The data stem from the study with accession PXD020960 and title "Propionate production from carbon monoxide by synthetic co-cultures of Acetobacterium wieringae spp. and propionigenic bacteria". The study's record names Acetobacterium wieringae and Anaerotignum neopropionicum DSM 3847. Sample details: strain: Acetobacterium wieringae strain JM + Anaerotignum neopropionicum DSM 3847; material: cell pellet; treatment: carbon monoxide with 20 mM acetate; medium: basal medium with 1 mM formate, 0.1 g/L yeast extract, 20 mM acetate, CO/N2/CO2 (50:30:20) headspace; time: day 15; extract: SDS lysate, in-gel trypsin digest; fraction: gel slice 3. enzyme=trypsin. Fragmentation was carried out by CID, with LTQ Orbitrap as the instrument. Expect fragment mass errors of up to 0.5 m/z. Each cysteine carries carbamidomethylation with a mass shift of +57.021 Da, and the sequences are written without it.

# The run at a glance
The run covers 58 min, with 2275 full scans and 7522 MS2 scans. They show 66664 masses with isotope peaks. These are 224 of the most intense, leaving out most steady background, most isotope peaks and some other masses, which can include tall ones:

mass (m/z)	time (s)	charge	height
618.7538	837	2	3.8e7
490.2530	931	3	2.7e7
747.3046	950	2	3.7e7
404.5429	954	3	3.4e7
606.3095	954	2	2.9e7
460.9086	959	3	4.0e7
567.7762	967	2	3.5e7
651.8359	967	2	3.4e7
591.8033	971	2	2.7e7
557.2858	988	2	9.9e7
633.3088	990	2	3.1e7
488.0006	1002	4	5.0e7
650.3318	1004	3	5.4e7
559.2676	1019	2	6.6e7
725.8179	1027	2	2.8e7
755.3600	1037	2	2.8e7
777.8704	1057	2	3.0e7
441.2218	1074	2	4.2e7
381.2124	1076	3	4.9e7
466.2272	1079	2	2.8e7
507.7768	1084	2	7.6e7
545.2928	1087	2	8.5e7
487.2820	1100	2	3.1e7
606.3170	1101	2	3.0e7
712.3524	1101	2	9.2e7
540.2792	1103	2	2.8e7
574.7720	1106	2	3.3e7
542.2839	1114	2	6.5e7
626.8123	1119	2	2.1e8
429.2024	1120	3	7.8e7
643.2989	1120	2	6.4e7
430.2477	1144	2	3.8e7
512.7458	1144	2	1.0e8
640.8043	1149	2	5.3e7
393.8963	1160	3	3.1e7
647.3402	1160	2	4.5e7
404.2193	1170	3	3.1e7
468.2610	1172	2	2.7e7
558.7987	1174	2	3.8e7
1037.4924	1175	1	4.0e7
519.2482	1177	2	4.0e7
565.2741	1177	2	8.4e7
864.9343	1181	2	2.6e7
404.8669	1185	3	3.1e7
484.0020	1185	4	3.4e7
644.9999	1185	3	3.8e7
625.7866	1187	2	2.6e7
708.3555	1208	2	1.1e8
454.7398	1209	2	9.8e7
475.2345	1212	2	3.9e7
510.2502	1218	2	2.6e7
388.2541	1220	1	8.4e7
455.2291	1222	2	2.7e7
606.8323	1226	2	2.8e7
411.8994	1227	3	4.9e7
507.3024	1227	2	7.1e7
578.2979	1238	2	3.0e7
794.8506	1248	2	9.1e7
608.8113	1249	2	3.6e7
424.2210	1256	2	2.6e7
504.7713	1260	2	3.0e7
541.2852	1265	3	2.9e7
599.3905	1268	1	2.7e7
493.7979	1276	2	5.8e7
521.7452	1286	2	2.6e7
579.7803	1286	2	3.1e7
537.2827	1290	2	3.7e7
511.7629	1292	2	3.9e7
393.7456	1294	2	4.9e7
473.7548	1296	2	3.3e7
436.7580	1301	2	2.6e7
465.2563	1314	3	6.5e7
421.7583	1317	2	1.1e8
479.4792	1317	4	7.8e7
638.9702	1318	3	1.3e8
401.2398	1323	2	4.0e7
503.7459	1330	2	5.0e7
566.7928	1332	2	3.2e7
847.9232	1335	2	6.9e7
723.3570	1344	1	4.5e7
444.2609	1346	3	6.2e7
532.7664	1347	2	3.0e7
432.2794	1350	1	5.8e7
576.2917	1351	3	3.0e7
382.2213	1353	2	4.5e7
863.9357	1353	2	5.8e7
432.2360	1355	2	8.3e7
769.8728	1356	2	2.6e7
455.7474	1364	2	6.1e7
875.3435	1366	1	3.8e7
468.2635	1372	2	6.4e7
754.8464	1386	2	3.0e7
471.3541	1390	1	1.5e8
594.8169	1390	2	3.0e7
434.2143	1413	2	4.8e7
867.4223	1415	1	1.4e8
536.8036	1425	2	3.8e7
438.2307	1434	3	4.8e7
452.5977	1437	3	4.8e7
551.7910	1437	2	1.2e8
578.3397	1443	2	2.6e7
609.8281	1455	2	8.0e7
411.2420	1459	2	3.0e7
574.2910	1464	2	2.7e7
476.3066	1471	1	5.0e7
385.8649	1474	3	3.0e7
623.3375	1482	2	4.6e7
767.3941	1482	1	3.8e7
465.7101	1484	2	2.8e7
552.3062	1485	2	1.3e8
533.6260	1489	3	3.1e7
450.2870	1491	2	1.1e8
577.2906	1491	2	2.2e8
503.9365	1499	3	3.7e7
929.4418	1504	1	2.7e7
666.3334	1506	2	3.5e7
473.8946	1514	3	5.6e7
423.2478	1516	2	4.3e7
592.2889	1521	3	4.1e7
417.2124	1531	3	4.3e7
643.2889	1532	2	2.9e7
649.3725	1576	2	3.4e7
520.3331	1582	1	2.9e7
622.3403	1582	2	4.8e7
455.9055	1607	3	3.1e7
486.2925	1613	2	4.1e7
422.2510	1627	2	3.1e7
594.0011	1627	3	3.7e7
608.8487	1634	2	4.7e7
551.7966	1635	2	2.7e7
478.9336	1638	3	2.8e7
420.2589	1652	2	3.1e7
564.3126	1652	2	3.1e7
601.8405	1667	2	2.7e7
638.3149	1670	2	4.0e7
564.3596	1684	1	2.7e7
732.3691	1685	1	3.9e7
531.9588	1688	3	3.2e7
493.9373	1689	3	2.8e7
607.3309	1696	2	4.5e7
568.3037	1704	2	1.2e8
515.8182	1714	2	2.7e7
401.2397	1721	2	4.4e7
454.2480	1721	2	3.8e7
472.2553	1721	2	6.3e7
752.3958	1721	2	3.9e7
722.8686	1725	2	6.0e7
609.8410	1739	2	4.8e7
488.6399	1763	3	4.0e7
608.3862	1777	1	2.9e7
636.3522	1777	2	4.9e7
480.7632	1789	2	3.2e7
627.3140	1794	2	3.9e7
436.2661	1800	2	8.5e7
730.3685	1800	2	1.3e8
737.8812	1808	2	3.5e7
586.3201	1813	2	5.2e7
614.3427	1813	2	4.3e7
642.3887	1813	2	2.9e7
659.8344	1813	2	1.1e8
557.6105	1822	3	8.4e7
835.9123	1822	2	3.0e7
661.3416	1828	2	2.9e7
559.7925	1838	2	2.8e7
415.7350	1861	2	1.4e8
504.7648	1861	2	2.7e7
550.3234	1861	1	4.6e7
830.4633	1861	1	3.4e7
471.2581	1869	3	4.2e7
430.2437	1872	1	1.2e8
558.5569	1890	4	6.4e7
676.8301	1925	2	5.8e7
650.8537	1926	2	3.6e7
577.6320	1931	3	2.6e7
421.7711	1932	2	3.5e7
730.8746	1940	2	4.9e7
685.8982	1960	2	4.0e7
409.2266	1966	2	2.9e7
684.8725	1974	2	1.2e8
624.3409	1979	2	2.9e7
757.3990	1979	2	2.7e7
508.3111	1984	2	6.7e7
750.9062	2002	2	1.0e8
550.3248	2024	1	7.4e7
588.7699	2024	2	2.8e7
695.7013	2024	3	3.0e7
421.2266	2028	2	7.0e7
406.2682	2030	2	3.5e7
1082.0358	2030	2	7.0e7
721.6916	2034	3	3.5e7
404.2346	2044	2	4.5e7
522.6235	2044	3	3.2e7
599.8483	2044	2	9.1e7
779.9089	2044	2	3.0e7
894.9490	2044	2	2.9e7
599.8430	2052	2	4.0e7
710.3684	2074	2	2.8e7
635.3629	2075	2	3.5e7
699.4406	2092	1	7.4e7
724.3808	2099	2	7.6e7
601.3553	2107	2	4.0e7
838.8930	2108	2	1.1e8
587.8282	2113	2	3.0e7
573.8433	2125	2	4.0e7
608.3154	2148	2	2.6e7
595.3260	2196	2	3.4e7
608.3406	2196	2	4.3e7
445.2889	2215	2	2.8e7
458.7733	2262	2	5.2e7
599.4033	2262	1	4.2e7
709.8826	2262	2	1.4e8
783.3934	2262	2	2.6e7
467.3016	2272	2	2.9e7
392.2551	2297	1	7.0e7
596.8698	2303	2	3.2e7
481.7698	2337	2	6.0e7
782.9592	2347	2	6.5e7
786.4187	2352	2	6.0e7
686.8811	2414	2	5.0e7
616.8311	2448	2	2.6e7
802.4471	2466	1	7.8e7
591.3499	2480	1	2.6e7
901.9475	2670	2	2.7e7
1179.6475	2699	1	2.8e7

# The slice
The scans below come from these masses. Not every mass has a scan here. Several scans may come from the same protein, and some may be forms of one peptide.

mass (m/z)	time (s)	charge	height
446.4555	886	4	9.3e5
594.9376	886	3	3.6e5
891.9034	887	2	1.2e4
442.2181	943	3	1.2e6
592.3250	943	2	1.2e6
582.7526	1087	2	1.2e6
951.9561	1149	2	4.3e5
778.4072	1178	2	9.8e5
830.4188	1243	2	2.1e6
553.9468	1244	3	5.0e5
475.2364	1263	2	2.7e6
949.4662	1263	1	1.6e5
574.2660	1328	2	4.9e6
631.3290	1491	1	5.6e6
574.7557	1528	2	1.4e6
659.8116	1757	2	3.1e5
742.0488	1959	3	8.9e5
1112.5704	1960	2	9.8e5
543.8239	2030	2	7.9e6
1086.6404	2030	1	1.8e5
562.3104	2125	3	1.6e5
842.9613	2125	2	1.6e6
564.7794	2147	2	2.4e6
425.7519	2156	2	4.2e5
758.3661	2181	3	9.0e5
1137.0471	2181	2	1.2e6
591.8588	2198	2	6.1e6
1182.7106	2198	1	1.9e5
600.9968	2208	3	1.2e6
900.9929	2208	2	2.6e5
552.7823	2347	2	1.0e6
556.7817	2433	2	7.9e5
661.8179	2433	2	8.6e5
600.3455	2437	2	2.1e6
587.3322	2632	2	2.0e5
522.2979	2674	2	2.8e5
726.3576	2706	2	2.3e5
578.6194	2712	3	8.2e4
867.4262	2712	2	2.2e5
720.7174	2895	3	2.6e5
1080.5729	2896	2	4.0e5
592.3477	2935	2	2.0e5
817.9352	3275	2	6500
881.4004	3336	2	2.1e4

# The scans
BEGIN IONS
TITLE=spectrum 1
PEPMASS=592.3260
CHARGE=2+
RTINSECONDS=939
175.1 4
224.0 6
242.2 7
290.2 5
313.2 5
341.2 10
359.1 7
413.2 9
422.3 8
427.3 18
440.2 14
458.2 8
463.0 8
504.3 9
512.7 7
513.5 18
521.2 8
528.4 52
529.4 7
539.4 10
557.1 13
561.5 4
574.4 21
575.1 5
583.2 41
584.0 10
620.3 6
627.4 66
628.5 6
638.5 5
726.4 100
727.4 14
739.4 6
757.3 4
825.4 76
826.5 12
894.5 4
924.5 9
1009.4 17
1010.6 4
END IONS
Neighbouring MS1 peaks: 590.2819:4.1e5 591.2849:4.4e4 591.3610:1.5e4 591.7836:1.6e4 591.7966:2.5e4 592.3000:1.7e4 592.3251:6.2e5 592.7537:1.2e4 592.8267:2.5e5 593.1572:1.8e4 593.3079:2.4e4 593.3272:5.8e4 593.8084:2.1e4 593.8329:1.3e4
Likeliest peptide: GTTVVVVTHDR
Posterior probability: 0.99
Source protein: Cell division ATP-binding protein FtsE (ftsE, A0A1F2PG93, Acetobacterium wieringae)
Fragment matches: {"726.4": "y6", "825.4": "y7", "627.4": "y5", "528.4": "y4", "583.2": "parent-H2O²⁺", "513.5": "y9²⁺", "427.3": "y3", "1009.4": "b10", "440.2": "b5-H2O", "727.4": "y6 M+1", "557.1": "b6", "826.5": "y7 M+1", "539.4": "b6-H2O", "341.2": "b4-H2O", "504.3": "y9-H2O²⁺", "924.5": "y8", "413.2": "y7²⁺", "463.0": "y8²⁺", "458.2": "b5", "359.1": "b4", "242.2": "b3-H2O", "739.4": "b8-H2O", "638.5": "b7-H2O", "290.2": "y2", "757.3": "b8", "894.5": "b9", "175.1": "y1"}

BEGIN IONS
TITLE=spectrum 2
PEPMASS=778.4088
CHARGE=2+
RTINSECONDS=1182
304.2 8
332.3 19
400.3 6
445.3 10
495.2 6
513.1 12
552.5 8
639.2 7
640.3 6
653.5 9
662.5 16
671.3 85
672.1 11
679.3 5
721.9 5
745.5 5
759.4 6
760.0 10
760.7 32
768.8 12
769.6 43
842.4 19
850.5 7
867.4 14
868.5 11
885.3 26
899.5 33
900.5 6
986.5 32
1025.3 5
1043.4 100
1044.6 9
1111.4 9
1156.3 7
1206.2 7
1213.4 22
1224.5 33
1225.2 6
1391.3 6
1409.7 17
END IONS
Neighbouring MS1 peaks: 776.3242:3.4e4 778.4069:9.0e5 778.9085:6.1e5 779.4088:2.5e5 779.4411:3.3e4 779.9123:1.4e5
Likeliest peptide: ITQGLGSGGNPEIGQK
Posterior probability: 0.99
Source protein: Cell division protein FtsZ (ftsZ, A0A1F2PHG6, Acetobacterium wieringae)
Fragment matches: {"1043.4": "y11", "671.3": "y6", "769.6": "parent-H2O²⁺", "1224.5": "b13", "899.5": "y9", "986.5": "y10", "885.3": "b10", "1213.4": "y13", "842.4": "y8", "332.3": "y3", "1409.7": "b15", "662.5": "y14-H2O²⁺", "867.4": "b10-H2O", "513.1": "b5", "445.3": "y4", "1044.6": "y11 M+1", "1111.4": "b12", "552.5": "b6-H2O", "1156.3": "y12", "639.2": "b7-H2O", "900.5": "y9 M+1", "495.2": "b5-H2O", "400.3": "b4", "721.9": "y15²⁺", "1025.3": "y11-H2O"}

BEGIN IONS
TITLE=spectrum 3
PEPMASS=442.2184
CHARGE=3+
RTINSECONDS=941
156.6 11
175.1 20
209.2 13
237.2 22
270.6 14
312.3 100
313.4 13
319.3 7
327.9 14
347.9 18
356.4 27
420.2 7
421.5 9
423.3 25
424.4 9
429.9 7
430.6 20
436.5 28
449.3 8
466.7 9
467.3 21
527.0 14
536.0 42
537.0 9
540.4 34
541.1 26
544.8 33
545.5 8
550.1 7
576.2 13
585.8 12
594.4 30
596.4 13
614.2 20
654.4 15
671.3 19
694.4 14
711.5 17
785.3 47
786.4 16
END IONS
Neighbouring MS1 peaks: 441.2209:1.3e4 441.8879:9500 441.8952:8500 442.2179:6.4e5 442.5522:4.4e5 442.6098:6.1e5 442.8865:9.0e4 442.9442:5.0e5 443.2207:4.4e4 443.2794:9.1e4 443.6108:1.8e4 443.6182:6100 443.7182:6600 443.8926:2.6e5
Likeliest peptide: HVETFGNVEHR
Posterior probability: 0.99
Source protein: Histidine phosphatase family protein (LNN31_09480, A0ABY6HBN7, Acetobacterium wieringae)
Fragment matches: {"312.3": "y2", "785.3": "b7", "536.0": "y9-H2O²⁺", "540.4": "y4", "544.8": "y9²⁺", "594.4": "y10²⁺", "436.5": "parent-H2O³⁺", "356.4": "y6²⁺", "423.3": "y3-H2O", "237.2": "b2", "467.3": "b4", "614.2": "b5", "175.1": "y1", "671.3": "b6", "786.4": "b7 M+1", "654.4": "y5", "694.4": "y6-NH3", "327.9": "y5²⁺", "209.2": "a2", "424.4": "y3-H2O M+1", "449.3": "b4-H2O", "429.9": "y7²⁺"}

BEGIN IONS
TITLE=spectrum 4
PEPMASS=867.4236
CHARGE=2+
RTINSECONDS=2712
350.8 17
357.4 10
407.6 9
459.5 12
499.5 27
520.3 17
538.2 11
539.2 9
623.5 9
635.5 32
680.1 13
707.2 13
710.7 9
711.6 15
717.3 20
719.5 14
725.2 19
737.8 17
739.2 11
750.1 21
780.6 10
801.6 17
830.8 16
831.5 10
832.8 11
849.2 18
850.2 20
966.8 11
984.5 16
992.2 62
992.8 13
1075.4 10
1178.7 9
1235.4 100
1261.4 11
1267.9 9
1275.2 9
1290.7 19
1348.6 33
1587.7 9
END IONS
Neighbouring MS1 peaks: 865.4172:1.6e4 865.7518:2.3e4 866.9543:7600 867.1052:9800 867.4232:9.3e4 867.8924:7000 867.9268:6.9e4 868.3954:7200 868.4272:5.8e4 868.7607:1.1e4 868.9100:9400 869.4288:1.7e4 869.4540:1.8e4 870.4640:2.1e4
Likeliest peptide: GAEQLGWELDDLM[+15.9949]IK
Posterior probability: 0.99
Source protein: Hydrolase (CLNEO_16150, A0A136WEW0, Anaerotignum neopropionicum)
Fragment matches: {"1235.4": "y10", "992.2": "y8", "1348.6": "y11", "635.5": "y5", "750.1": "y6", "725.2": "b7-NH3", "520.3": "y4", "984.5": "b9", "739.2": "y12²⁺", "538.2": "b6-H2O", "1587.7": "b14", "1178.7": "y9"}

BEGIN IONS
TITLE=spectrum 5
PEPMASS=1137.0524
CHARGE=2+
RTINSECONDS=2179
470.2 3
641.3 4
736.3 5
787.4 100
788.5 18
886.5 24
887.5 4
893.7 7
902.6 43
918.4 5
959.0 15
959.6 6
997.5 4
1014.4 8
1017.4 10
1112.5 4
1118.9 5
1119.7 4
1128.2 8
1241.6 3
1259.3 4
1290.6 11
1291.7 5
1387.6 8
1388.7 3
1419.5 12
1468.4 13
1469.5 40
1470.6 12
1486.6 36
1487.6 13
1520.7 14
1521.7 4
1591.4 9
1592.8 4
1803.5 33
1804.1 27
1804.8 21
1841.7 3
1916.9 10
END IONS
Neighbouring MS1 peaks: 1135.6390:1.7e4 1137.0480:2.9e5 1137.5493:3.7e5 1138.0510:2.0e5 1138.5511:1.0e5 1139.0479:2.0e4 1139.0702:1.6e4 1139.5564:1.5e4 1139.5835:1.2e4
Likeliest peptide: QEVLPDATEFEQVPEEDVAK
Posterior probability: 0.99
Source protein: Ion-translocating oxidoreductase complex subunit G (rnfG, A0A5D0WX22, Acetobacterium wieringae)
Fragment matches: {"787.4": "y7", "902.6": "y16²⁺", "1469.5": "b13-NH3", "1486.6": "b13", "1803.5": "y16", "886.5": "y8", "788.5": "y7 M+1", "959.0": "y17²⁺", "1520.7": "y13", "1487.6": "b13 M+1", "1419.5": "y12", "1470.6": "b13-NH3 M+1", "1290.6": "y11", "1916.9": "y17", "1591.4": "y14", "1128.2": "parent-H2O²⁺", "1014.4": "y9", "1387.6": "b12", "736.3": "b7-NH3", "1291.7": "y11 M+1", "997.5": "y9-NH3", "1521.7": "y13 M+1", "887.5": "y8 M+1", "1112.5": "b10-H2O", "1388.7": "b12 M+1", "1841.7": "b16", "1241.6": "b11-H2O", "470.2": "b4"}

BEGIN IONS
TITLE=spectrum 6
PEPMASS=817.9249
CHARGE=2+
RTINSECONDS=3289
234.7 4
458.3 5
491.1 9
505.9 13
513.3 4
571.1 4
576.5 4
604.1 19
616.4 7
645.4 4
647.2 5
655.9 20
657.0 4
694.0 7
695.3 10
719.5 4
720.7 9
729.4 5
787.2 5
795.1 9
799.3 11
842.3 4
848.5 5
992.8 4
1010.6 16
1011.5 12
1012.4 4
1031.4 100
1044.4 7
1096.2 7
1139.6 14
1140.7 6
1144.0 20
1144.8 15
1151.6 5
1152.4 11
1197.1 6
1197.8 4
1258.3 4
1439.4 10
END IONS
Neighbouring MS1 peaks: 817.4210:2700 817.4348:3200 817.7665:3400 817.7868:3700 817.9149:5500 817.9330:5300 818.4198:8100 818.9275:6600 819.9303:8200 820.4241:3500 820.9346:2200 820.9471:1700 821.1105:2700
Likeliest peptide: DFDILPFPVTLDDK
Posterior probability: 0.70
Not ruled out: anything else - 0.30
Source protein: DegV family protein (LNN31_01785, A0ABY6HIC5, Acetobacterium wieringae), if the peptide is right
Fragment matches: {"1031.4": "y9", "604.1": "b5", "491.1": "b4", "1044.4": "b9", "787.2": "y7", "848.5": "b7", "1258.3": "b11"}

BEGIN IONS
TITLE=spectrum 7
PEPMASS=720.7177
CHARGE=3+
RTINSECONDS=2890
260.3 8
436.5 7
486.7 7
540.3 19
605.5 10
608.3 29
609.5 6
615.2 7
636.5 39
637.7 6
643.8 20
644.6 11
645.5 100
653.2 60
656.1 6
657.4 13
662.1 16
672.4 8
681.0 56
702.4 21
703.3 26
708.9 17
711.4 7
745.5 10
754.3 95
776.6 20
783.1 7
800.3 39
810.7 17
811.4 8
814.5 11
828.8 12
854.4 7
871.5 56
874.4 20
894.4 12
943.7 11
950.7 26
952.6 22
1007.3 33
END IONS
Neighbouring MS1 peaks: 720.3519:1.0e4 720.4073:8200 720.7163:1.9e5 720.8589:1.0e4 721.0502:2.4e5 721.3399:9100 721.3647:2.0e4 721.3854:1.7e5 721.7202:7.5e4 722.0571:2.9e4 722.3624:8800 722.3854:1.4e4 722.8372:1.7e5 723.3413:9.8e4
Likeliest peptide: AANPDAIFAPGNFTESALIIK
Posterior probability: 0.90
Source protein: ABC transporter substrate-binding protein (ACWI_18110, A0A1F2PH00, Acetobacterium wieringae)
Fragment matches: {"645.5": "y12²⁺", "754.3": "y14²⁺", "653.2": "b7", "871.5": "b9", "681.0": "y13²⁺", "636.5": "y12-H2O²⁺ or b7-NH3", "800.3": "b8", "1007.3": "b20²⁺", "952.6": "y18²⁺", "643.8": "b13²⁺", "874.4": "y8", "540.3": "b6", "828.8": "b17-H2O²⁺", "894.4": "b18²⁺", "745.5": "y14-H2O²⁺", "811.4": "y15²⁺", "260.3": "y2", "854.4": "b9-NH3"}

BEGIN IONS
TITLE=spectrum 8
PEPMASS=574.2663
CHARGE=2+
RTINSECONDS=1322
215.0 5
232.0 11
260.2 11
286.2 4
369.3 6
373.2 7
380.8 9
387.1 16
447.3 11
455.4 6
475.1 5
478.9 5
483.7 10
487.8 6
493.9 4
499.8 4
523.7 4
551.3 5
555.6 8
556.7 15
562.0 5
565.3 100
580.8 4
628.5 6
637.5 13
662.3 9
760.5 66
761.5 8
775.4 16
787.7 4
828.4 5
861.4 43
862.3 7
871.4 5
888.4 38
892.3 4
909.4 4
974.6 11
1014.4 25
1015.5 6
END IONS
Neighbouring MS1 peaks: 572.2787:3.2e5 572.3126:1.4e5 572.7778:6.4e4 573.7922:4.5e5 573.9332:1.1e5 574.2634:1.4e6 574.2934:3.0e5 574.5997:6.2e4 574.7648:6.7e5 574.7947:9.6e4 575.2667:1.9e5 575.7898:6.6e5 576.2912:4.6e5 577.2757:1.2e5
Likeliest peptide: CVIIDHGNGY
Posterior probability: 0.99
Source protein: Murein hydrolase activator EnvC (envC_1, A0A1F2PFL5, Acetobacterium wieringae)
Fragment matches: {"565.3": "parent-H2O²⁺", "888.4": "y8", "775.4": "y7", "232.0": "a2", "260.2": "b2", "483.7": "b9²⁺", "662.3": "y6", "373.2": "b3", "871.4": "y8-NH3", "909.4": "b8"}

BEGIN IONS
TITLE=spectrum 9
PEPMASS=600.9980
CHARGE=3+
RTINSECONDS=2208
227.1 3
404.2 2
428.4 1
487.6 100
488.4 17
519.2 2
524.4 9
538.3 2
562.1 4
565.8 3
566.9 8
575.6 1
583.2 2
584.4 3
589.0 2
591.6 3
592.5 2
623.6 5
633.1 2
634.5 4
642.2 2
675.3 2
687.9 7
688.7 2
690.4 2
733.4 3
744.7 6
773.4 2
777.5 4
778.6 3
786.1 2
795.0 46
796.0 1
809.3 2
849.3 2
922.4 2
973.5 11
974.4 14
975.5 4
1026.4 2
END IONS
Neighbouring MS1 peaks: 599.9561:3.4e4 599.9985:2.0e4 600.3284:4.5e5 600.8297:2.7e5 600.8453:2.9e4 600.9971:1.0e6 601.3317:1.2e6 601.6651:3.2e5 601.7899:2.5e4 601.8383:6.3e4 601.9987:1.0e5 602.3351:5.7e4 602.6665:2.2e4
Likeliest peptide: VLTLEDGVLKVDDATGR
Posterior probability: 0.99
Source protein: Cell division ATP-binding protein FtsE (ftsE, A0A1F2PG93, Acetobacterium wieringae)
Fragment matches: {"487.6": "y9²⁺", "795.0": "y15²⁺", "974.4": "y9", "687.9": "y13²⁺", "744.7": "y14²⁺", "623.6": "y12²⁺", "975.5": "y9 M+1", "634.5": "y6", "733.4": "y7", "584.4": "b11²⁺", "565.8": "y11²⁺", "690.4": "b13-H2O²⁺"}

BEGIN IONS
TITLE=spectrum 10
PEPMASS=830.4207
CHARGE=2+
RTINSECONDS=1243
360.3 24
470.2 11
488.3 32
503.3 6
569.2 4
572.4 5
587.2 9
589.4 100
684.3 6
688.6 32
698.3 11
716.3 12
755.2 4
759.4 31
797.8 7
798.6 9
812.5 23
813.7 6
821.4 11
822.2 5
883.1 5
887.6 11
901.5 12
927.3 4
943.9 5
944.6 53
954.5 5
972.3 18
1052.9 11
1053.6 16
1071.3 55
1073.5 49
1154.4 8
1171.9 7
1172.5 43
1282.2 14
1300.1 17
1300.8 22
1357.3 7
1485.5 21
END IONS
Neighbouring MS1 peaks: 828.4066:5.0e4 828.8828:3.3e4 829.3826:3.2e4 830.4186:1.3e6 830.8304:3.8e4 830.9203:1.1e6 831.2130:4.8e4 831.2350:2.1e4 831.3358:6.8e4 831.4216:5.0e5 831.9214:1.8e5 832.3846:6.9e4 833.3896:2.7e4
Likeliest peptide: SSVDVVEGQAVTQGQR
Posterior probability: 0.99
Source protein: Murein hydrolase activator EnvC (envC_1, A0A1F2PFL5, Acetobacterium wieringae)
Fragment matches: {"589.4": "y5", "1071.3": "b11", "944.6": "y9", "1073.5": "y10", "1172.5": "y11 or b12", "488.3": "y4 or b5", "688.6": "y6", "759.4": "y7", "360.3": "y3", "1300.8": "b13", "1485.5": "b15 or y14", "972.3": "b10", "1053.6": "b11-H2O", "901.5": "b9", "716.3": "b7", "470.2": "b5-H2O or y4-H2O", "698.3": "b7-H2O", "821.4": "parent-H2O²⁺", "887.6": "y8", "587.2": "b6", "954.5": "b10-H2O", "572.4": "y5-NH3", "927.3": "y9-NH3", "755.2": "b8-H2O", "569.2": "b6-H2O"}

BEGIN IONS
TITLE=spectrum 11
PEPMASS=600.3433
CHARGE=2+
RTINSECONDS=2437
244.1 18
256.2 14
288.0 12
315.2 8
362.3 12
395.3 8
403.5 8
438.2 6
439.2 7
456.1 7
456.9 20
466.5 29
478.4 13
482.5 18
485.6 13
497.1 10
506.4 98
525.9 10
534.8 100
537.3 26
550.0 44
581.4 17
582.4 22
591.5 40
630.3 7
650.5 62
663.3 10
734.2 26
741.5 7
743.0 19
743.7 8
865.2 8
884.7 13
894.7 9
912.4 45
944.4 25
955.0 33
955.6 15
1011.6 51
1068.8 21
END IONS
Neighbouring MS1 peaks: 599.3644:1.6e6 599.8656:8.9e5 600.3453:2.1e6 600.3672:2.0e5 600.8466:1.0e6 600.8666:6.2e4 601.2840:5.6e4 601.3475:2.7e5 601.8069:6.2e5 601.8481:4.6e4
Likeliest peptide: RVPLALDM[+15.9949]VGL
Posterior probability: 0.99
Source protein: Cell division ATP-binding protein FtsE (ftsE, A0A1F2PG93, Acetobacterium wieringae)
Fragment matches: {"534.8": "b10²⁺", "506.4": "b9²⁺", "650.5": "b6", "1011.6": "b9", "912.4": "b8", "550.0": "y5", "591.5": "parent-H2O²⁺", "466.5": "b4", "537.3": "b5", "734.2": "y7", "944.4": "y9", "456.9": "b8²⁺", "256.2": "b2", "288.0": "y3", "663.3": "y6", "438.2": "a4"}

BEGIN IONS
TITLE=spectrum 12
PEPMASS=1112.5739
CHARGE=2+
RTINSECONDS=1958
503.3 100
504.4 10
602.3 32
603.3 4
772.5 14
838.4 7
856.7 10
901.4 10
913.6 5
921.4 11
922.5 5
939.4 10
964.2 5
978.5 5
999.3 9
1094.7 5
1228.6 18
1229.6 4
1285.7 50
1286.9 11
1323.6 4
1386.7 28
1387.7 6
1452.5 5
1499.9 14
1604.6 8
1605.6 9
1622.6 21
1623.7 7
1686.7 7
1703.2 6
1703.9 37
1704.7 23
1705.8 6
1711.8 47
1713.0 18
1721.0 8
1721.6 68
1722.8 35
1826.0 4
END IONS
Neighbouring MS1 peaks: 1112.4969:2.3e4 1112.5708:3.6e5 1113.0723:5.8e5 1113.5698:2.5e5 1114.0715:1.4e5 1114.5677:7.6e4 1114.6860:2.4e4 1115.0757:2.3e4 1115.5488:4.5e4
Likeliest peptide: LIATNPDLTGPTEEGIVPACR
Posterior probability: 0.99
Source protein: HAD-IIA family hydrolase (LNN31_00195, A0ABY6HF46, Acetobacterium wieringae)
Fragment matches: {"503.3": "y4", "1285.7": "y12", "1711.8": "y16", "1703.9": "b17-H2O", "602.3": "y5", "1386.7": "y13", "1228.6": "y11", "772.5": "y7", "1499.9": "y14", "921.4": "b9-H2O", "1286.9": "y12 M+1", "856.7": "y16²⁺", "901.4": "y8", "939.4": "b9", "504.4": "y4 M+1", "838.4": "b8", "1387.7": "y13 M+1", "964.2": "y18²⁺", "913.6": "y17²⁺", "978.5": "b10-H2O", "603.3": "y5 M+1", "1323.6": "b13", "1826.0": "y17", "1229.6": "y11 M+1"}

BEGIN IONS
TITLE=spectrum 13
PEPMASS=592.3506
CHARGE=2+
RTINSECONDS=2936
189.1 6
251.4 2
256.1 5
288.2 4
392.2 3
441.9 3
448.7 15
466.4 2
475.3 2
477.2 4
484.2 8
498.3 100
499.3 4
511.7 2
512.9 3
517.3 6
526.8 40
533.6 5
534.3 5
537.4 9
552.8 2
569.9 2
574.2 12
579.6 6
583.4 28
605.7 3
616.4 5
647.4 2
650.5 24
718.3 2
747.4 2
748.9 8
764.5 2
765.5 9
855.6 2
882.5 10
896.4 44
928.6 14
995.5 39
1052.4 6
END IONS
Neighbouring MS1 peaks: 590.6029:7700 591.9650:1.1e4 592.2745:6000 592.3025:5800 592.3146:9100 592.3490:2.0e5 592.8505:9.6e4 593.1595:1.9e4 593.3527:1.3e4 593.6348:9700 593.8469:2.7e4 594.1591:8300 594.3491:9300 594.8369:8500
Against scan 11, the neutral mass is about 15.99 Da lighter. Shared peaks include that scan's b2, b4, b5, b6 and y3. Shifted by that mass, divided by the ion's charge: scan 11's b8 to 896.4, b8²⁺ to 448.7, b9 to 995.5, b9²⁺ to 498.3, b10²⁺ to 526.8.
Likeliest peptide: RVPLALDMVGL
Posterior probability: 0.99
Source protein: Cell division ATP-binding protein FtsE (ftsE, A0A1F2PG93, Acetobacterium wieringae)
Fragment matches: {"498.3": "b9²⁺", "896.4": "b8", "526.8": "b10²⁺", "995.5": "b9", "583.4": "parent-H2O²⁺", "650.5": "b6", "448.7": "b8²⁺", "928.6": "y9", "765.5": "b7", "537.4": "b5", "1052.4": "b10", "189.1": "y2", "256.1": "b2", "534.3": "y5", "288.2": "y3", "718.3": "y7", "647.4": "y6", "747.4": "b7-H2O", "466.4": "b4"}

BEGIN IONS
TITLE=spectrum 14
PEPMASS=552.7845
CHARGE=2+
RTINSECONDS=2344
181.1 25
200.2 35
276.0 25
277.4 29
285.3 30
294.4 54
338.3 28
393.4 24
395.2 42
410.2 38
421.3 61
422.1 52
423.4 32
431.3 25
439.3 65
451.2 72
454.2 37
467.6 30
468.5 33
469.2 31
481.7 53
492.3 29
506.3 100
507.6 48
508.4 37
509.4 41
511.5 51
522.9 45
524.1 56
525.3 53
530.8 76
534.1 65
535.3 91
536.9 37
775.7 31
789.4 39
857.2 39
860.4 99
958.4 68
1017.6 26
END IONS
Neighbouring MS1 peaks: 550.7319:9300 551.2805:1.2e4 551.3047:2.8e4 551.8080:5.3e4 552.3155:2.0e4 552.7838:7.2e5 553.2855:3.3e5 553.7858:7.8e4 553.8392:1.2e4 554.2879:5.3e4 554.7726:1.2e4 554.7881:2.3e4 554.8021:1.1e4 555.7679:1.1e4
Likeliest peptide: DEAWELLTK
Posterior probability: 0.90
Source protein: Hydrolase (CLNEO_16150, A0A136WEW0, Anaerotignum neopropionicum)
Fragment matches: {"860.4": "y7", "958.4": "b8", "395.2": "y6²⁺", "789.4": "y6", "857.2": "b7"}

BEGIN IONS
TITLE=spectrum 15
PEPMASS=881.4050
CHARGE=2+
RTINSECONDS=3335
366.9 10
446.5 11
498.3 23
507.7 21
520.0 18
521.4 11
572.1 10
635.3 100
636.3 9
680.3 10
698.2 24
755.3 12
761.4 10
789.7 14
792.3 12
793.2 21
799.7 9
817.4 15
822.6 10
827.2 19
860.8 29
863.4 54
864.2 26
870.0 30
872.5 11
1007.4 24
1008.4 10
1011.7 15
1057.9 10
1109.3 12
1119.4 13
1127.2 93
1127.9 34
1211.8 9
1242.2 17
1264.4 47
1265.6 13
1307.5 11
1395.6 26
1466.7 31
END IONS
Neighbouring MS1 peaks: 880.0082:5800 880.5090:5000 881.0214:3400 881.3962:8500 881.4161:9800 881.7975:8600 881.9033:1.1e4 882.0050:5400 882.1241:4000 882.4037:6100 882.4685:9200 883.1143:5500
Likeliest peptide: VCFLDPFQGTVMANY
Posterior probability: 0.99
Source protein: ABC transporter substrate-binding protein (ACWI_18110, A0A1F2PH00, Acetobacterium wieringae)
Fragment matches: {"635.3": "b5", "1127.2": "y10", "1264.4": "b11", "1466.7": "b13", "1395.6": "b12", "698.2": "y6", "1007.4": "b8", "498.3": "y4", "520.0": "b4", "1265.6": "b11 M+1", "755.3": "y7", "872.5": "parent-H2O²⁺", "680.3": "y6-H2O", "1008.4": "b8 M+1", "366.9": "y3", "636.3": "b5 M+1"}

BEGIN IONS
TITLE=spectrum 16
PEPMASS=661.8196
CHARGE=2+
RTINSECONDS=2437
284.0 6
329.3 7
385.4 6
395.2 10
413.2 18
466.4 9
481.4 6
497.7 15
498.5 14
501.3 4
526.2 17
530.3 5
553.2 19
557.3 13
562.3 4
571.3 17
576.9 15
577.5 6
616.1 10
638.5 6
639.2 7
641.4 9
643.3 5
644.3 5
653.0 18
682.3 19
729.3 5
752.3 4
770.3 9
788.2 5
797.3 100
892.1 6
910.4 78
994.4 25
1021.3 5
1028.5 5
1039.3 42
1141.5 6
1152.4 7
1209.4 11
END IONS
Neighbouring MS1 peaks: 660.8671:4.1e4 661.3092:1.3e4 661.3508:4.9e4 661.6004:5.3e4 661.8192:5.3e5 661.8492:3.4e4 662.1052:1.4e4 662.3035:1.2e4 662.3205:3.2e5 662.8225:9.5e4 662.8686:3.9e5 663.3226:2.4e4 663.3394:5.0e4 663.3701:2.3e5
Likeliest peptide: LGLEIDESHFY
Posterior probability: 0.99
Source protein: HAD-IIA family hydrolase (LNN31_00195, A0ABY6HF46, Acetobacterium wieringae)
Fragment matches: {"797.3": "y6", "910.4": "y7", "1039.3": "y8", "994.4": "b9", "553.2": "y4", "682.3": "y5", "413.2": "b4", "653.0": "parent-H2O²⁺", "571.3": "b10²⁺", "526.2": "b5", "497.7": "b9²⁺", "576.9": "y9²⁺", "1209.4": "y10", "395.2": "b4-H2O", "770.3": "b7", "466.4": "y3", "641.4": "b6", "1152.4": "y9", "329.3": "y2", "1141.5": "b10", "385.4": "a4", "284.0": "b3", "1021.3": "y8-H2O", "752.3": "b7-H2O"}

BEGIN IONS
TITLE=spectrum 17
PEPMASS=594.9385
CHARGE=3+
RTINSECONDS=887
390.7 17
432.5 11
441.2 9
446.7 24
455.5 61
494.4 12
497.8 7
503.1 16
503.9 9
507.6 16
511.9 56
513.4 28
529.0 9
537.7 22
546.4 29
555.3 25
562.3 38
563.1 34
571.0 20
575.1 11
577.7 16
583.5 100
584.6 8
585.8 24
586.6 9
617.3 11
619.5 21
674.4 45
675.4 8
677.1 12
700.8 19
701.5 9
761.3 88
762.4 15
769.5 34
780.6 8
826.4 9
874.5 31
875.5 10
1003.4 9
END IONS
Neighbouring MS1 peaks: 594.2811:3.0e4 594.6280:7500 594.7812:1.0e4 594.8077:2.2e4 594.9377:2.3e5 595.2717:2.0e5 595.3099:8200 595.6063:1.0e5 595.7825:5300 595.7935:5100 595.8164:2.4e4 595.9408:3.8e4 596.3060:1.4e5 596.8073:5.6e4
Likeliest peptide: MNHYPHELSGGEQQR
Posterior probability: 0.99
Source protein: Cell division ATP-binding protein FtsE (ftsE, A0A1F2PG93, Acetobacterium wieringae)
Fragment matches: {"583.5": "b10²⁺", "761.3": "y7", "455.5": "b7²⁺", "511.9": "b8²⁺", "674.4": "y6", "769.5": "y13²⁺", "874.5": "y8", "546.4": "b4 or b9-H2O²⁺", "555.3": "b9²⁺", "619.5": "y11²⁺", "571.0": "y10²⁺", "700.8": "y12²⁺", "390.7": "b6²⁺", "677.1": "b12²⁺", "617.3": "y5", "875.5": "y8 M+1", "1003.4": "y9", "826.4": "y14²⁺", "675.4": "y6 M+1"}

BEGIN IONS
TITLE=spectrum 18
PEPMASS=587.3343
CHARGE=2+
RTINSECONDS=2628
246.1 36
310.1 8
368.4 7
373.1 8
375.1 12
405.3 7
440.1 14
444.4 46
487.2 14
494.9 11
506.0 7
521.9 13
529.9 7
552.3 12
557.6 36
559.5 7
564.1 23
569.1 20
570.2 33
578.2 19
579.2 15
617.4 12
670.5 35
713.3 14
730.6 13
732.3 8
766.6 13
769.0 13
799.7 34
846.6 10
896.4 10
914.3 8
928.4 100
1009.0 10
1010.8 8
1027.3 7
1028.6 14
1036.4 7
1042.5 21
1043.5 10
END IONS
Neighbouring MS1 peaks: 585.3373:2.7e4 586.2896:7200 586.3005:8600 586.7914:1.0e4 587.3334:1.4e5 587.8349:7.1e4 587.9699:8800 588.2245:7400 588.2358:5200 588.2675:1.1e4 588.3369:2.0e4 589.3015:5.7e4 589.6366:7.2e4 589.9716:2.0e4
Likeliest peptide: MNEELLALIK
Posterior probability: 0.99
Source protein: HAD-IIA family hydrolase (LNN31_00195, A0ABY6HF46, Acetobacterium wieringae)
Fragment matches: {"928.4": "y8", "444.4": "y4", "246.1": "b2", "557.6": "y5", "670.5": "y6", "799.7": "y7", "1042.5": "y9", "578.2": "parent-H2O²⁺", "487.2": "b4-NH3", "713.3": "b6-NH3", "521.9": "y9²⁺", "375.1": "b3", "617.4": "b5", "896.4": "b8-H2O", "1043.5": "y9 M+1", "373.1": "y3", "914.3": "b8", "1010.8": "b9-NH3"}

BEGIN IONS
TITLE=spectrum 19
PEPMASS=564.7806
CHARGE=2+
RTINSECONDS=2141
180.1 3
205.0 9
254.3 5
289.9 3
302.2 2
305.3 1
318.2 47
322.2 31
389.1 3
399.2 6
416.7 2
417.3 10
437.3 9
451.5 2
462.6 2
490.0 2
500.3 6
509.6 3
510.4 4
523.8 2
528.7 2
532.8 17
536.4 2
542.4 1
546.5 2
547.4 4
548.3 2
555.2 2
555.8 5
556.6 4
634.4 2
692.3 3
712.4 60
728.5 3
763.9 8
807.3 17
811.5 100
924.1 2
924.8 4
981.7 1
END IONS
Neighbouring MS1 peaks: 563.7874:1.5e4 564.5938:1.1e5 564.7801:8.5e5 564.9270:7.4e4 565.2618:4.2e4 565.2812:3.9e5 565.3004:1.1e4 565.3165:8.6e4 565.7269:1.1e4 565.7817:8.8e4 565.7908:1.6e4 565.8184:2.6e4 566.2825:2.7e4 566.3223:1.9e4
Likeliest peptide: M[+15.9949]GIVFQDFR
Posterior probability: 0.99
Source protein: Cell division ATP-binding protein FtsE (ftsE, A0A1F2PG93, Acetobacterium wieringae)
Fragment matches: {"811.5": "y6", "712.4": "y5", "318.2": "b3", "322.2": "y2", "807.3": "b7", "417.3": "b4", "437.3": "y3", "205.0": "b2", "399.2": "b4-H2O", "555.8": "parent-H2O²⁺", "692.3": "b6", "536.4": "a5", "305.3": "y2-NH3"}

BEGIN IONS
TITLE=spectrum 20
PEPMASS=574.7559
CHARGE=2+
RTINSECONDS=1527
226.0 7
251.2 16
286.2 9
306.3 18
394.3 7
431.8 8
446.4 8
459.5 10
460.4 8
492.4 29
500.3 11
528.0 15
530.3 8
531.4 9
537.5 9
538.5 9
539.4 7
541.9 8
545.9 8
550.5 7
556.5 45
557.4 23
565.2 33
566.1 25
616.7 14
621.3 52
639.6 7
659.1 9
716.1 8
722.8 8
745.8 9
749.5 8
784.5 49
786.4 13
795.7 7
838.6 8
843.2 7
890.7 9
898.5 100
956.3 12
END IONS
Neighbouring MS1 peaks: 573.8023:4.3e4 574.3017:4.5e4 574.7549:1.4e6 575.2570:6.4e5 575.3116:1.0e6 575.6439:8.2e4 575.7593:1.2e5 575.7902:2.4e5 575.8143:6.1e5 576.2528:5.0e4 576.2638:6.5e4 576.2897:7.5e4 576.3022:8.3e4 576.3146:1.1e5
Likeliest peptide: SYNYESVMR
Posterior probability: 0.99
Source protein: HAD-IIA family hydrolase (LNN31_00195, A0ABY6HF46, Acetobacterium wieringae)
Fragment matches: {"898.5": "y7", "621.3": "y5", "784.5": "y6", "492.4": "y4", "306.3": "y2", "251.2": "b2", "500.3": "a4", "531.4": "y8²⁺"}

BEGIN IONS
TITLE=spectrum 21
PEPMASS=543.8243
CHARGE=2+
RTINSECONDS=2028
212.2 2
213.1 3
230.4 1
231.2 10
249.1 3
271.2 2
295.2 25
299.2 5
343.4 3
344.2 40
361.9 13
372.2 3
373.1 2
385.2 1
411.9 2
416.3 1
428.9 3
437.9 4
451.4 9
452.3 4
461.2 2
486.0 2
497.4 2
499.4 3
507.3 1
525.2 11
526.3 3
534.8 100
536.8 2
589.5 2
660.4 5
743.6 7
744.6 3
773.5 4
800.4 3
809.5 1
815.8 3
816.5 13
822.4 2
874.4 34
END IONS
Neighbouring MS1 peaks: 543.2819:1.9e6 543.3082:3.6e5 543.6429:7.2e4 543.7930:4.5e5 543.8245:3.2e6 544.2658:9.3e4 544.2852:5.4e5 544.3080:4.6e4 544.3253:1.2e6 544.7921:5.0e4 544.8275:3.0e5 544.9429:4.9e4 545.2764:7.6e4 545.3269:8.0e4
Likeliest peptide: VLTLEDGVLK
Posterior probability: 0.90
Source protein: Cell division ATP-binding protein FtsE (ftsE, A0A1F2PG93, Acetobacterium wieringae)
Fragment matches: {"534.8": "parent-H2O²⁺", "874.4": "y8", "660.4": "y6", "437.9": "y8²⁺", "773.5": "y7", "213.1": "b2", "416.3": "y4"}

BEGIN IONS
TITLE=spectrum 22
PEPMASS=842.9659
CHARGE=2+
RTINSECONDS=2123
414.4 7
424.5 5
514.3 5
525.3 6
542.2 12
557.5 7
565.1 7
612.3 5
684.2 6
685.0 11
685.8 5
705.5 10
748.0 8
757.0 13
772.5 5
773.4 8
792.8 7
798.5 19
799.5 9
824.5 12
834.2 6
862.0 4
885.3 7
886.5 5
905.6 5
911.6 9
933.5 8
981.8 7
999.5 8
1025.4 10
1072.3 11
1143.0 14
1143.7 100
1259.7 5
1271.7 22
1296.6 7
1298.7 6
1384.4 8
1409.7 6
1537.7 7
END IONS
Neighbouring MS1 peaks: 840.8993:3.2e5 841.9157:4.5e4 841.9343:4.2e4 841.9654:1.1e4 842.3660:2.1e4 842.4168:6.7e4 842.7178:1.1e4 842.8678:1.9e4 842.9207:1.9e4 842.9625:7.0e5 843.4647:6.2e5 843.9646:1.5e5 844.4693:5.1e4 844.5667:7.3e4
Likeliest peptide: TAQIQPLDITNTIEK
Posterior probability: 0.99
Source protein: DegV family protein (LNN31_01785, A0ABY6HIC5, Acetobacterium wieringae)
Fragment matches: {"1143.7": "y10", "1271.7": "y11", "757.0": "y13²⁺", "542.2": "b5", "705.5": "y6", "748.0": "y13-H2O²⁺", "933.5": "y8", "414.4": "b4", "1296.6": "b12", "792.8": "y14²⁺", "525.3": "b5-NH3", "1409.7": "b13", "834.2": "parent-H2O²⁺", "514.3": "a5"}

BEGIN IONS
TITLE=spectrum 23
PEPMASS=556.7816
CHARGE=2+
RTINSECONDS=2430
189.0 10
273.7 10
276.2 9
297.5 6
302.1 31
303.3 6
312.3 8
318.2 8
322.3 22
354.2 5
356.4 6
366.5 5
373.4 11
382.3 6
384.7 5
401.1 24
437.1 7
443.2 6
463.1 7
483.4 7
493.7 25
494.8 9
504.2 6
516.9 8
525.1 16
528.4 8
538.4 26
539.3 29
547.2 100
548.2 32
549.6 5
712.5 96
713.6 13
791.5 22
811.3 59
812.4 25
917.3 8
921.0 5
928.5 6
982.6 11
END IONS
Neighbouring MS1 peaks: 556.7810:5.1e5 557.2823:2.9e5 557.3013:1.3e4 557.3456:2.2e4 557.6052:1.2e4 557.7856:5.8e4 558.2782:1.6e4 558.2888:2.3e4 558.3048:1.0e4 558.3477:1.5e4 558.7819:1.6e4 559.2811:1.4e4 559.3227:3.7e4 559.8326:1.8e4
Compared with scan 19, the neutral mass is about 16.00 Da lighter. Shared peaks include that scan's y2, y3, y5 and y6. Shifted by that mass: that scan's b2 to 189.0, b3 to 302.1, b4 to 401.1, b7 to 791.5.
Likeliest peptide: MGIVFQDFR
Posterior probability: 0.99
Source protein: Cell division ATP-binding protein FtsE (ftsE, A0A1F2PG93, Acetobacterium wieringae)
Fragment matches: {"712.5": "y5", "811.3": "y6", "302.1": "b3", "812.4": "y6 M+1", "401.1": "b4", "791.5": "b7", "322.3": "y2", "713.6": "y5 M+1", "189.0": "b2", "437.1": "y3"}

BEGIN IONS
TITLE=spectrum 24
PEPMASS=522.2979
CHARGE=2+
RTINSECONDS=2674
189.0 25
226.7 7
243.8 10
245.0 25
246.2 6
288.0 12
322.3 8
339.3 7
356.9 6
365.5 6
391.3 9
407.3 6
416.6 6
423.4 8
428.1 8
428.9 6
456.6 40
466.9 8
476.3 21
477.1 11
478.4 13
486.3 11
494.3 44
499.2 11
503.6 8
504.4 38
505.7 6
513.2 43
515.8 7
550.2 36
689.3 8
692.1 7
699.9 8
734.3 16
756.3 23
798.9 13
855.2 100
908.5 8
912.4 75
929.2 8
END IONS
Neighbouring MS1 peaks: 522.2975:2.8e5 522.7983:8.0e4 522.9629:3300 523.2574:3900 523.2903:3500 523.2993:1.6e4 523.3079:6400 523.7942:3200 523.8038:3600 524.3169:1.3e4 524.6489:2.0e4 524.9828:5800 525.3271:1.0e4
Relative to scan 11, the neutral mass is about 156.09 Da lighter. The peaks in common include scan 11's y3, y5 and y7. Moved by the same mass: that scan's b6 to 494.3 (b5 here), b8 to 756.3 (b7 here), b9 to 855.2 (b8 here).
Likeliest peptide: VPLALDM[+15.9949]VGL
Posterior probability: 0.99
Source protein: Cell division ATP-binding protein FtsE (ftsE, A0A1F2PG93, Acetobacterium wieringae)
Fragment matches: {"855.2": "b8", "912.4": "b9", "494.3": "b5", "513.2": "parent-H2O²⁺", "550.2": "y5", "189.0": "y2", "756.3": "b7", "476.3": "b5-H2O", "734.3": "y7", "288.0": "y3"}

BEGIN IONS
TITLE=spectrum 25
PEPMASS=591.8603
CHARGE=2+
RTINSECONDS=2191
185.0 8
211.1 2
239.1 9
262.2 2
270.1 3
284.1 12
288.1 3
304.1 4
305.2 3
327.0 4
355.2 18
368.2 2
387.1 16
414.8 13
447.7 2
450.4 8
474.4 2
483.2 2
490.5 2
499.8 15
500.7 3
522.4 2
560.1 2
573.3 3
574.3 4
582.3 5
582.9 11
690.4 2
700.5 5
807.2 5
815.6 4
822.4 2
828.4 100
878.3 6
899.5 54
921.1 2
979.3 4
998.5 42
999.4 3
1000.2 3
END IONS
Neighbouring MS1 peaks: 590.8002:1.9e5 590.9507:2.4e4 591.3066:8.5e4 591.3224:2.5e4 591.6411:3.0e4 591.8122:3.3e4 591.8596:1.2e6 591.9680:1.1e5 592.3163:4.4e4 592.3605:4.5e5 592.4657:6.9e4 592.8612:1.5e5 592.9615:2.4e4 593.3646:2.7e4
Likeliest peptide: ALVAPIELATGK
Posterior probability: 0.99
Source protein: HAD-IIA family hydrolase (LNN31_00195, A0ABY6HF46, Acetobacterium wieringae)
Fragment matches: {"828.4": "y8", "899.5": "y9", "998.5": "y10", "355.2": "b4", "499.8": "y10²⁺", "414.8": "y8²⁺", "284.1": "b3", "582.9": "parent-H2O²⁺", "450.4": "y9²⁺", "185.0": "b2", "878.3": "b9", "807.2": "b8", "327.0": "a4", "979.3": "b10", "288.1": "y3-NH3", "999.4": "y10 M+1"}

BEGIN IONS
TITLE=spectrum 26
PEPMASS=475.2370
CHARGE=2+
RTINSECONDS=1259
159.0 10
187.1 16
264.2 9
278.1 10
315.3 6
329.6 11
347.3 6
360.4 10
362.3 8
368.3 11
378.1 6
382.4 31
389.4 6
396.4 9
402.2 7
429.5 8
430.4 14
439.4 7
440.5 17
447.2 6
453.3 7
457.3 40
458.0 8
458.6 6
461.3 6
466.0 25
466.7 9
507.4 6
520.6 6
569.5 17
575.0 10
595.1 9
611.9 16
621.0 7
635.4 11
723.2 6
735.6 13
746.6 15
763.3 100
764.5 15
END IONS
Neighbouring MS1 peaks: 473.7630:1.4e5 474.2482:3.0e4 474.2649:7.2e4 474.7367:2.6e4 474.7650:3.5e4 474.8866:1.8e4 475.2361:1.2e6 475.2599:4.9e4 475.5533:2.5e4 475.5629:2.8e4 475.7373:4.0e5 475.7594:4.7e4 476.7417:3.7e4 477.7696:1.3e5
Likeliest peptide: SVQDMELK
Posterior probability: 0.98
Source protein: Hydrolase (CLNEO_16150, A0A136WEW0, Anaerotignum neopropionicum)
Fragment matches: {"763.3": "y6", "382.4": "y6²⁺", "187.1": "b2", "764.5": "y6 M+1", "430.4": "b4", "635.4": "y5", "159.0": "a2", "402.2": "a4", "315.3": "b3", "389.4": "y3"}

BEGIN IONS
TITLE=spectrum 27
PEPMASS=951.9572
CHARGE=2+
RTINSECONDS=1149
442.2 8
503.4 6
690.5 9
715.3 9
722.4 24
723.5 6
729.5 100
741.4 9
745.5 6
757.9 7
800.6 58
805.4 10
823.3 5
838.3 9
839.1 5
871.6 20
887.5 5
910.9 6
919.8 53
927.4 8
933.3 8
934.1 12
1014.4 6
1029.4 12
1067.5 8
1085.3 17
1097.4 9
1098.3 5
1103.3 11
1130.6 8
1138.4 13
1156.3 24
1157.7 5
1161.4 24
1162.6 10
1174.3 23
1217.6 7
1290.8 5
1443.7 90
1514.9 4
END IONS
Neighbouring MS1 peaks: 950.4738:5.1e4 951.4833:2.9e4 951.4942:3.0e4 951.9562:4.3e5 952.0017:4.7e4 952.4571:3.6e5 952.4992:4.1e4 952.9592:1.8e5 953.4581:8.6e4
Likeliest peptide: ESATAPESTASAAPESQLR
Posterior probability: 0.99
Source protein: Electron transport complex subunit RsxB (rsxB_6, A0A1F2PDL9, Acetobacterium wieringae)
Fragment matches: {"729.5": "y6", "1443.7": "y14", "800.6": "y7", "722.4": "y14²⁺", "1156.3": "b13-H2O", "1174.3": "b13", "871.6": "y8", "1085.3": "b12-H2O", "1029.4": "y10", "1103.3": "b12", "1130.6": "y11", "927.4": "b10-H2O", "442.2": "b5-H2O", "757.9": "y15²⁺", "1217.6": "y12", "1014.4": "b11-H2O", "503.4": "y4", "887.5": "y18²⁺", "1514.9": "y15"}

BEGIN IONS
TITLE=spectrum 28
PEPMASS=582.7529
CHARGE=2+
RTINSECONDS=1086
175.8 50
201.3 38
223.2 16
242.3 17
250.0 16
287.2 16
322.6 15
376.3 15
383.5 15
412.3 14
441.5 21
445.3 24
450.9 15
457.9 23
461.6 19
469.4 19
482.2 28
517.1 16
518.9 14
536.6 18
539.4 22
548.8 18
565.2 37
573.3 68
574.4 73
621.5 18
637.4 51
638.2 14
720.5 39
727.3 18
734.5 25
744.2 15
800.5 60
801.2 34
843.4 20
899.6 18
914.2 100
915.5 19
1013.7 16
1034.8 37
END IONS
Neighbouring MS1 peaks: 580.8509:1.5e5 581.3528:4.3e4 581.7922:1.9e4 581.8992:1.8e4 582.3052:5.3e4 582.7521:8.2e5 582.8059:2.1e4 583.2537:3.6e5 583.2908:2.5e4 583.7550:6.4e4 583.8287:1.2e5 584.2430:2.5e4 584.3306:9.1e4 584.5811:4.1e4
Relative to scan 20, this peptide measures about 15.99 Da heavier. Shifted by that mass, divided by the ion's charge: that scan's y5 to 637.4, y6 to 800.5, y7 to 914.2, y8²⁺ to 539.4.
Likeliest peptide: SYNYESVM[+15.9949]R
Posterior probability: 0.98
Source protein: HAD-IIA family hydrolase (LNN31_00195, A0ABY6HF46, Acetobacterium wieringae)
Fragment matches: {"914.2": "y7", "573.3": "parent-H2O²⁺", "800.5": "y6", "637.4": "y5", "457.9": "y7²⁺", "539.4": "y8²⁺", "843.4": "b7", "727.3": "b6-NH3", "223.2": "a2", "744.2": "b6", "638.2": "y5 M+1"}

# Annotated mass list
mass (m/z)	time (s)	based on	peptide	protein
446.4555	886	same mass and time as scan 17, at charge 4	MNHYPHELSGGEQQR	ftsE
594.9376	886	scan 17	MNHYPHELSGGEQQR	ftsE
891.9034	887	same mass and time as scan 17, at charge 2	MNHYPHELSGGEQQR	ftsE
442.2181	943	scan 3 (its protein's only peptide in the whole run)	HVETFGNVEHR	Histidine phosphatase family protein (A0ABY6HBN7) (rests on one peptide)
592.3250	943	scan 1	GTTVVVVTHDR	ftsE
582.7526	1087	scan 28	SYNYESVM[+15.9949]R	HAD-IIA family hydrolase (A0ABY6HF46)
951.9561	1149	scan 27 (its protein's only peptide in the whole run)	ESATAPESTASAAPESQLR	Electron transport complex subunit RsxB (A0A1F2PDL9) (rests on one peptide)
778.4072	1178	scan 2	ITQGLGSGGNPEIGQK	ftsZ
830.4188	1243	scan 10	SSVDVVEGQAVTQGQR	Murein hydrolase activator EnvC (A0A1F2PFL5)
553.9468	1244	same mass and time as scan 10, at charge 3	SSVDVVEGQAVTQGQR	Murein hydrolase activator EnvC (A0A1F2PFL5)
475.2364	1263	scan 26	SVQDMELK	Hydrolase (A0A136WEW0)
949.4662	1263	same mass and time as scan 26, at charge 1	SVQDMELK	Hydrolase (A0A136WEW0)
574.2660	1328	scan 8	CVIIDHGNGY	Murein hydrolase activator EnvC (A0A1F2PFL5)
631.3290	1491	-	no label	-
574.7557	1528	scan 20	SYNYESVMR	HAD-IIA family hydrolase (A0ABY6HF46)
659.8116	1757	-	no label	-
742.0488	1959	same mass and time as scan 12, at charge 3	LIATNPDLTGPTEEGIVPACR	HAD-IIA family hydrolase (A0ABY6HF46)
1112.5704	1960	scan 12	LIATNPDLTGPTEEGIVPACR	HAD-IIA family hydrolase (A0ABY6HF46)
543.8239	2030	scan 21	VLTLEDGVLK	ftsE
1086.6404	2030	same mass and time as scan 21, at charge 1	VLTLEDGVLK	ftsE
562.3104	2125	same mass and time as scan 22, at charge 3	TAQIQPLDITNTIEK	DegV family protein (A0ABY6HIC5)
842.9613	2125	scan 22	TAQIQPLDITNTIEK	DegV family protein (A0ABY6HIC5)
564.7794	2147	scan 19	M[+15.9949]GIVFQDFR	ftsE
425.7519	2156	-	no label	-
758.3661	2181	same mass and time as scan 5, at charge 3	QEVLPDATEFEQVPEEDVAK	rnfG
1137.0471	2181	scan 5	QEVLPDATEFEQVPEEDVAK	rnfG
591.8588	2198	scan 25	ALVAPIELATGK	HAD-IIA family hydrolase (A0ABY6HF46)
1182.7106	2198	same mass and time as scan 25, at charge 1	ALVAPIELATGK	HAD-IIA family hydrolase (A0ABY6HF46)
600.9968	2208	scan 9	VLTLEDGVLKVDDATGR	ftsE
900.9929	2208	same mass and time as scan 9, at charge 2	VLTLEDGVLKVDDATGR	ftsE
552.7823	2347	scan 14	DEAWELLTK	Hydrolase (A0A136WEW0)
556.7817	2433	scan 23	MGIVFQDFR	ftsE
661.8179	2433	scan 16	LGLEIDESHFY	HAD-IIA family hydrolase (A0ABY6HF46)
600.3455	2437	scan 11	RVPLALDM[+15.9949]VGL	ftsE
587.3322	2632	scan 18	MNEELLALIK	HAD-IIA family hydrolase (A0ABY6HF46)
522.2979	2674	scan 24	VPLALDM[+15.9949]VGL	ftsE
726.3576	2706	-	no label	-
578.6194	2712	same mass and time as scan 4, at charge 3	GAEQLGWELDDLM[+15.9949]IK	Hydrolase (A0A136WEW0)
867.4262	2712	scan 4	GAEQLGWELDDLM[+15.9949]IK	Hydrolase (A0A136WEW0)
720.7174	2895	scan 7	AANPDAIFAPGNFTESALIIK	ABC transporter substrate-binding protein (A0A1F2PH00)
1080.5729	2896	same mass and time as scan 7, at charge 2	AANPDAIFAPGNFTESALIIK	ABC transporter substrate-binding protein (A0A1F2PH00)
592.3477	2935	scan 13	RVPLALDMVGL	ftsE
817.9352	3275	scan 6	DFDILPFPVTLDDK (uncertain)	DegV family protein (A0ABY6HIC5), if the peptide is right
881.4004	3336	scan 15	VCFLDPFQGTVMANY	ABC transporter substrate-binding protein (A0A1F2PH00)

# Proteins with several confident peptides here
- Scans 1, 9, 11, 13, 17, 19, 21, 23 and 24: 7 peptides of Cell division ATP-binding protein FtsE (ftsE, A0A1F2PG93, Acetobacterium wieringae). These scans cover residues 82-90, 118-128, 132-146, 188-198 and 208-224 of its 229 residues.
- Scans 4, 14 and 26: 3 peptides of Hydrolase (CLNEO_16150, A0A136WEW0, Anaerotignum neopropionicum). These scans cover residues 8-16, 131-138 and 161-175 of its 186 residues.
- Scans 7 and 15: 2 peptides of ABC transporter substrate-binding protein (ACWI_18110, A0A1F2PH00, Acetobacterium wieringae). These scans cover residues 147-161 and 225-245 of its 389 residues.
- Scans 8 and 10: 2 peptides of Murein hydrolase activator EnvC (envC_1, A0A1F2PFL5, Acetobacterium wieringae). These scans cover residues 376-385 and 393-408 of its 448 residues.
- Scans 12, 16, 18, 20, 25 and 28: 5 peptides of HAD-IIA family hydrolase (LNN31_00195, A0ABY6HF46, Acetobacterium wieringae). These scans cover residues 1-10, 68-78, 131-139 and 150-182 of its 267 residues.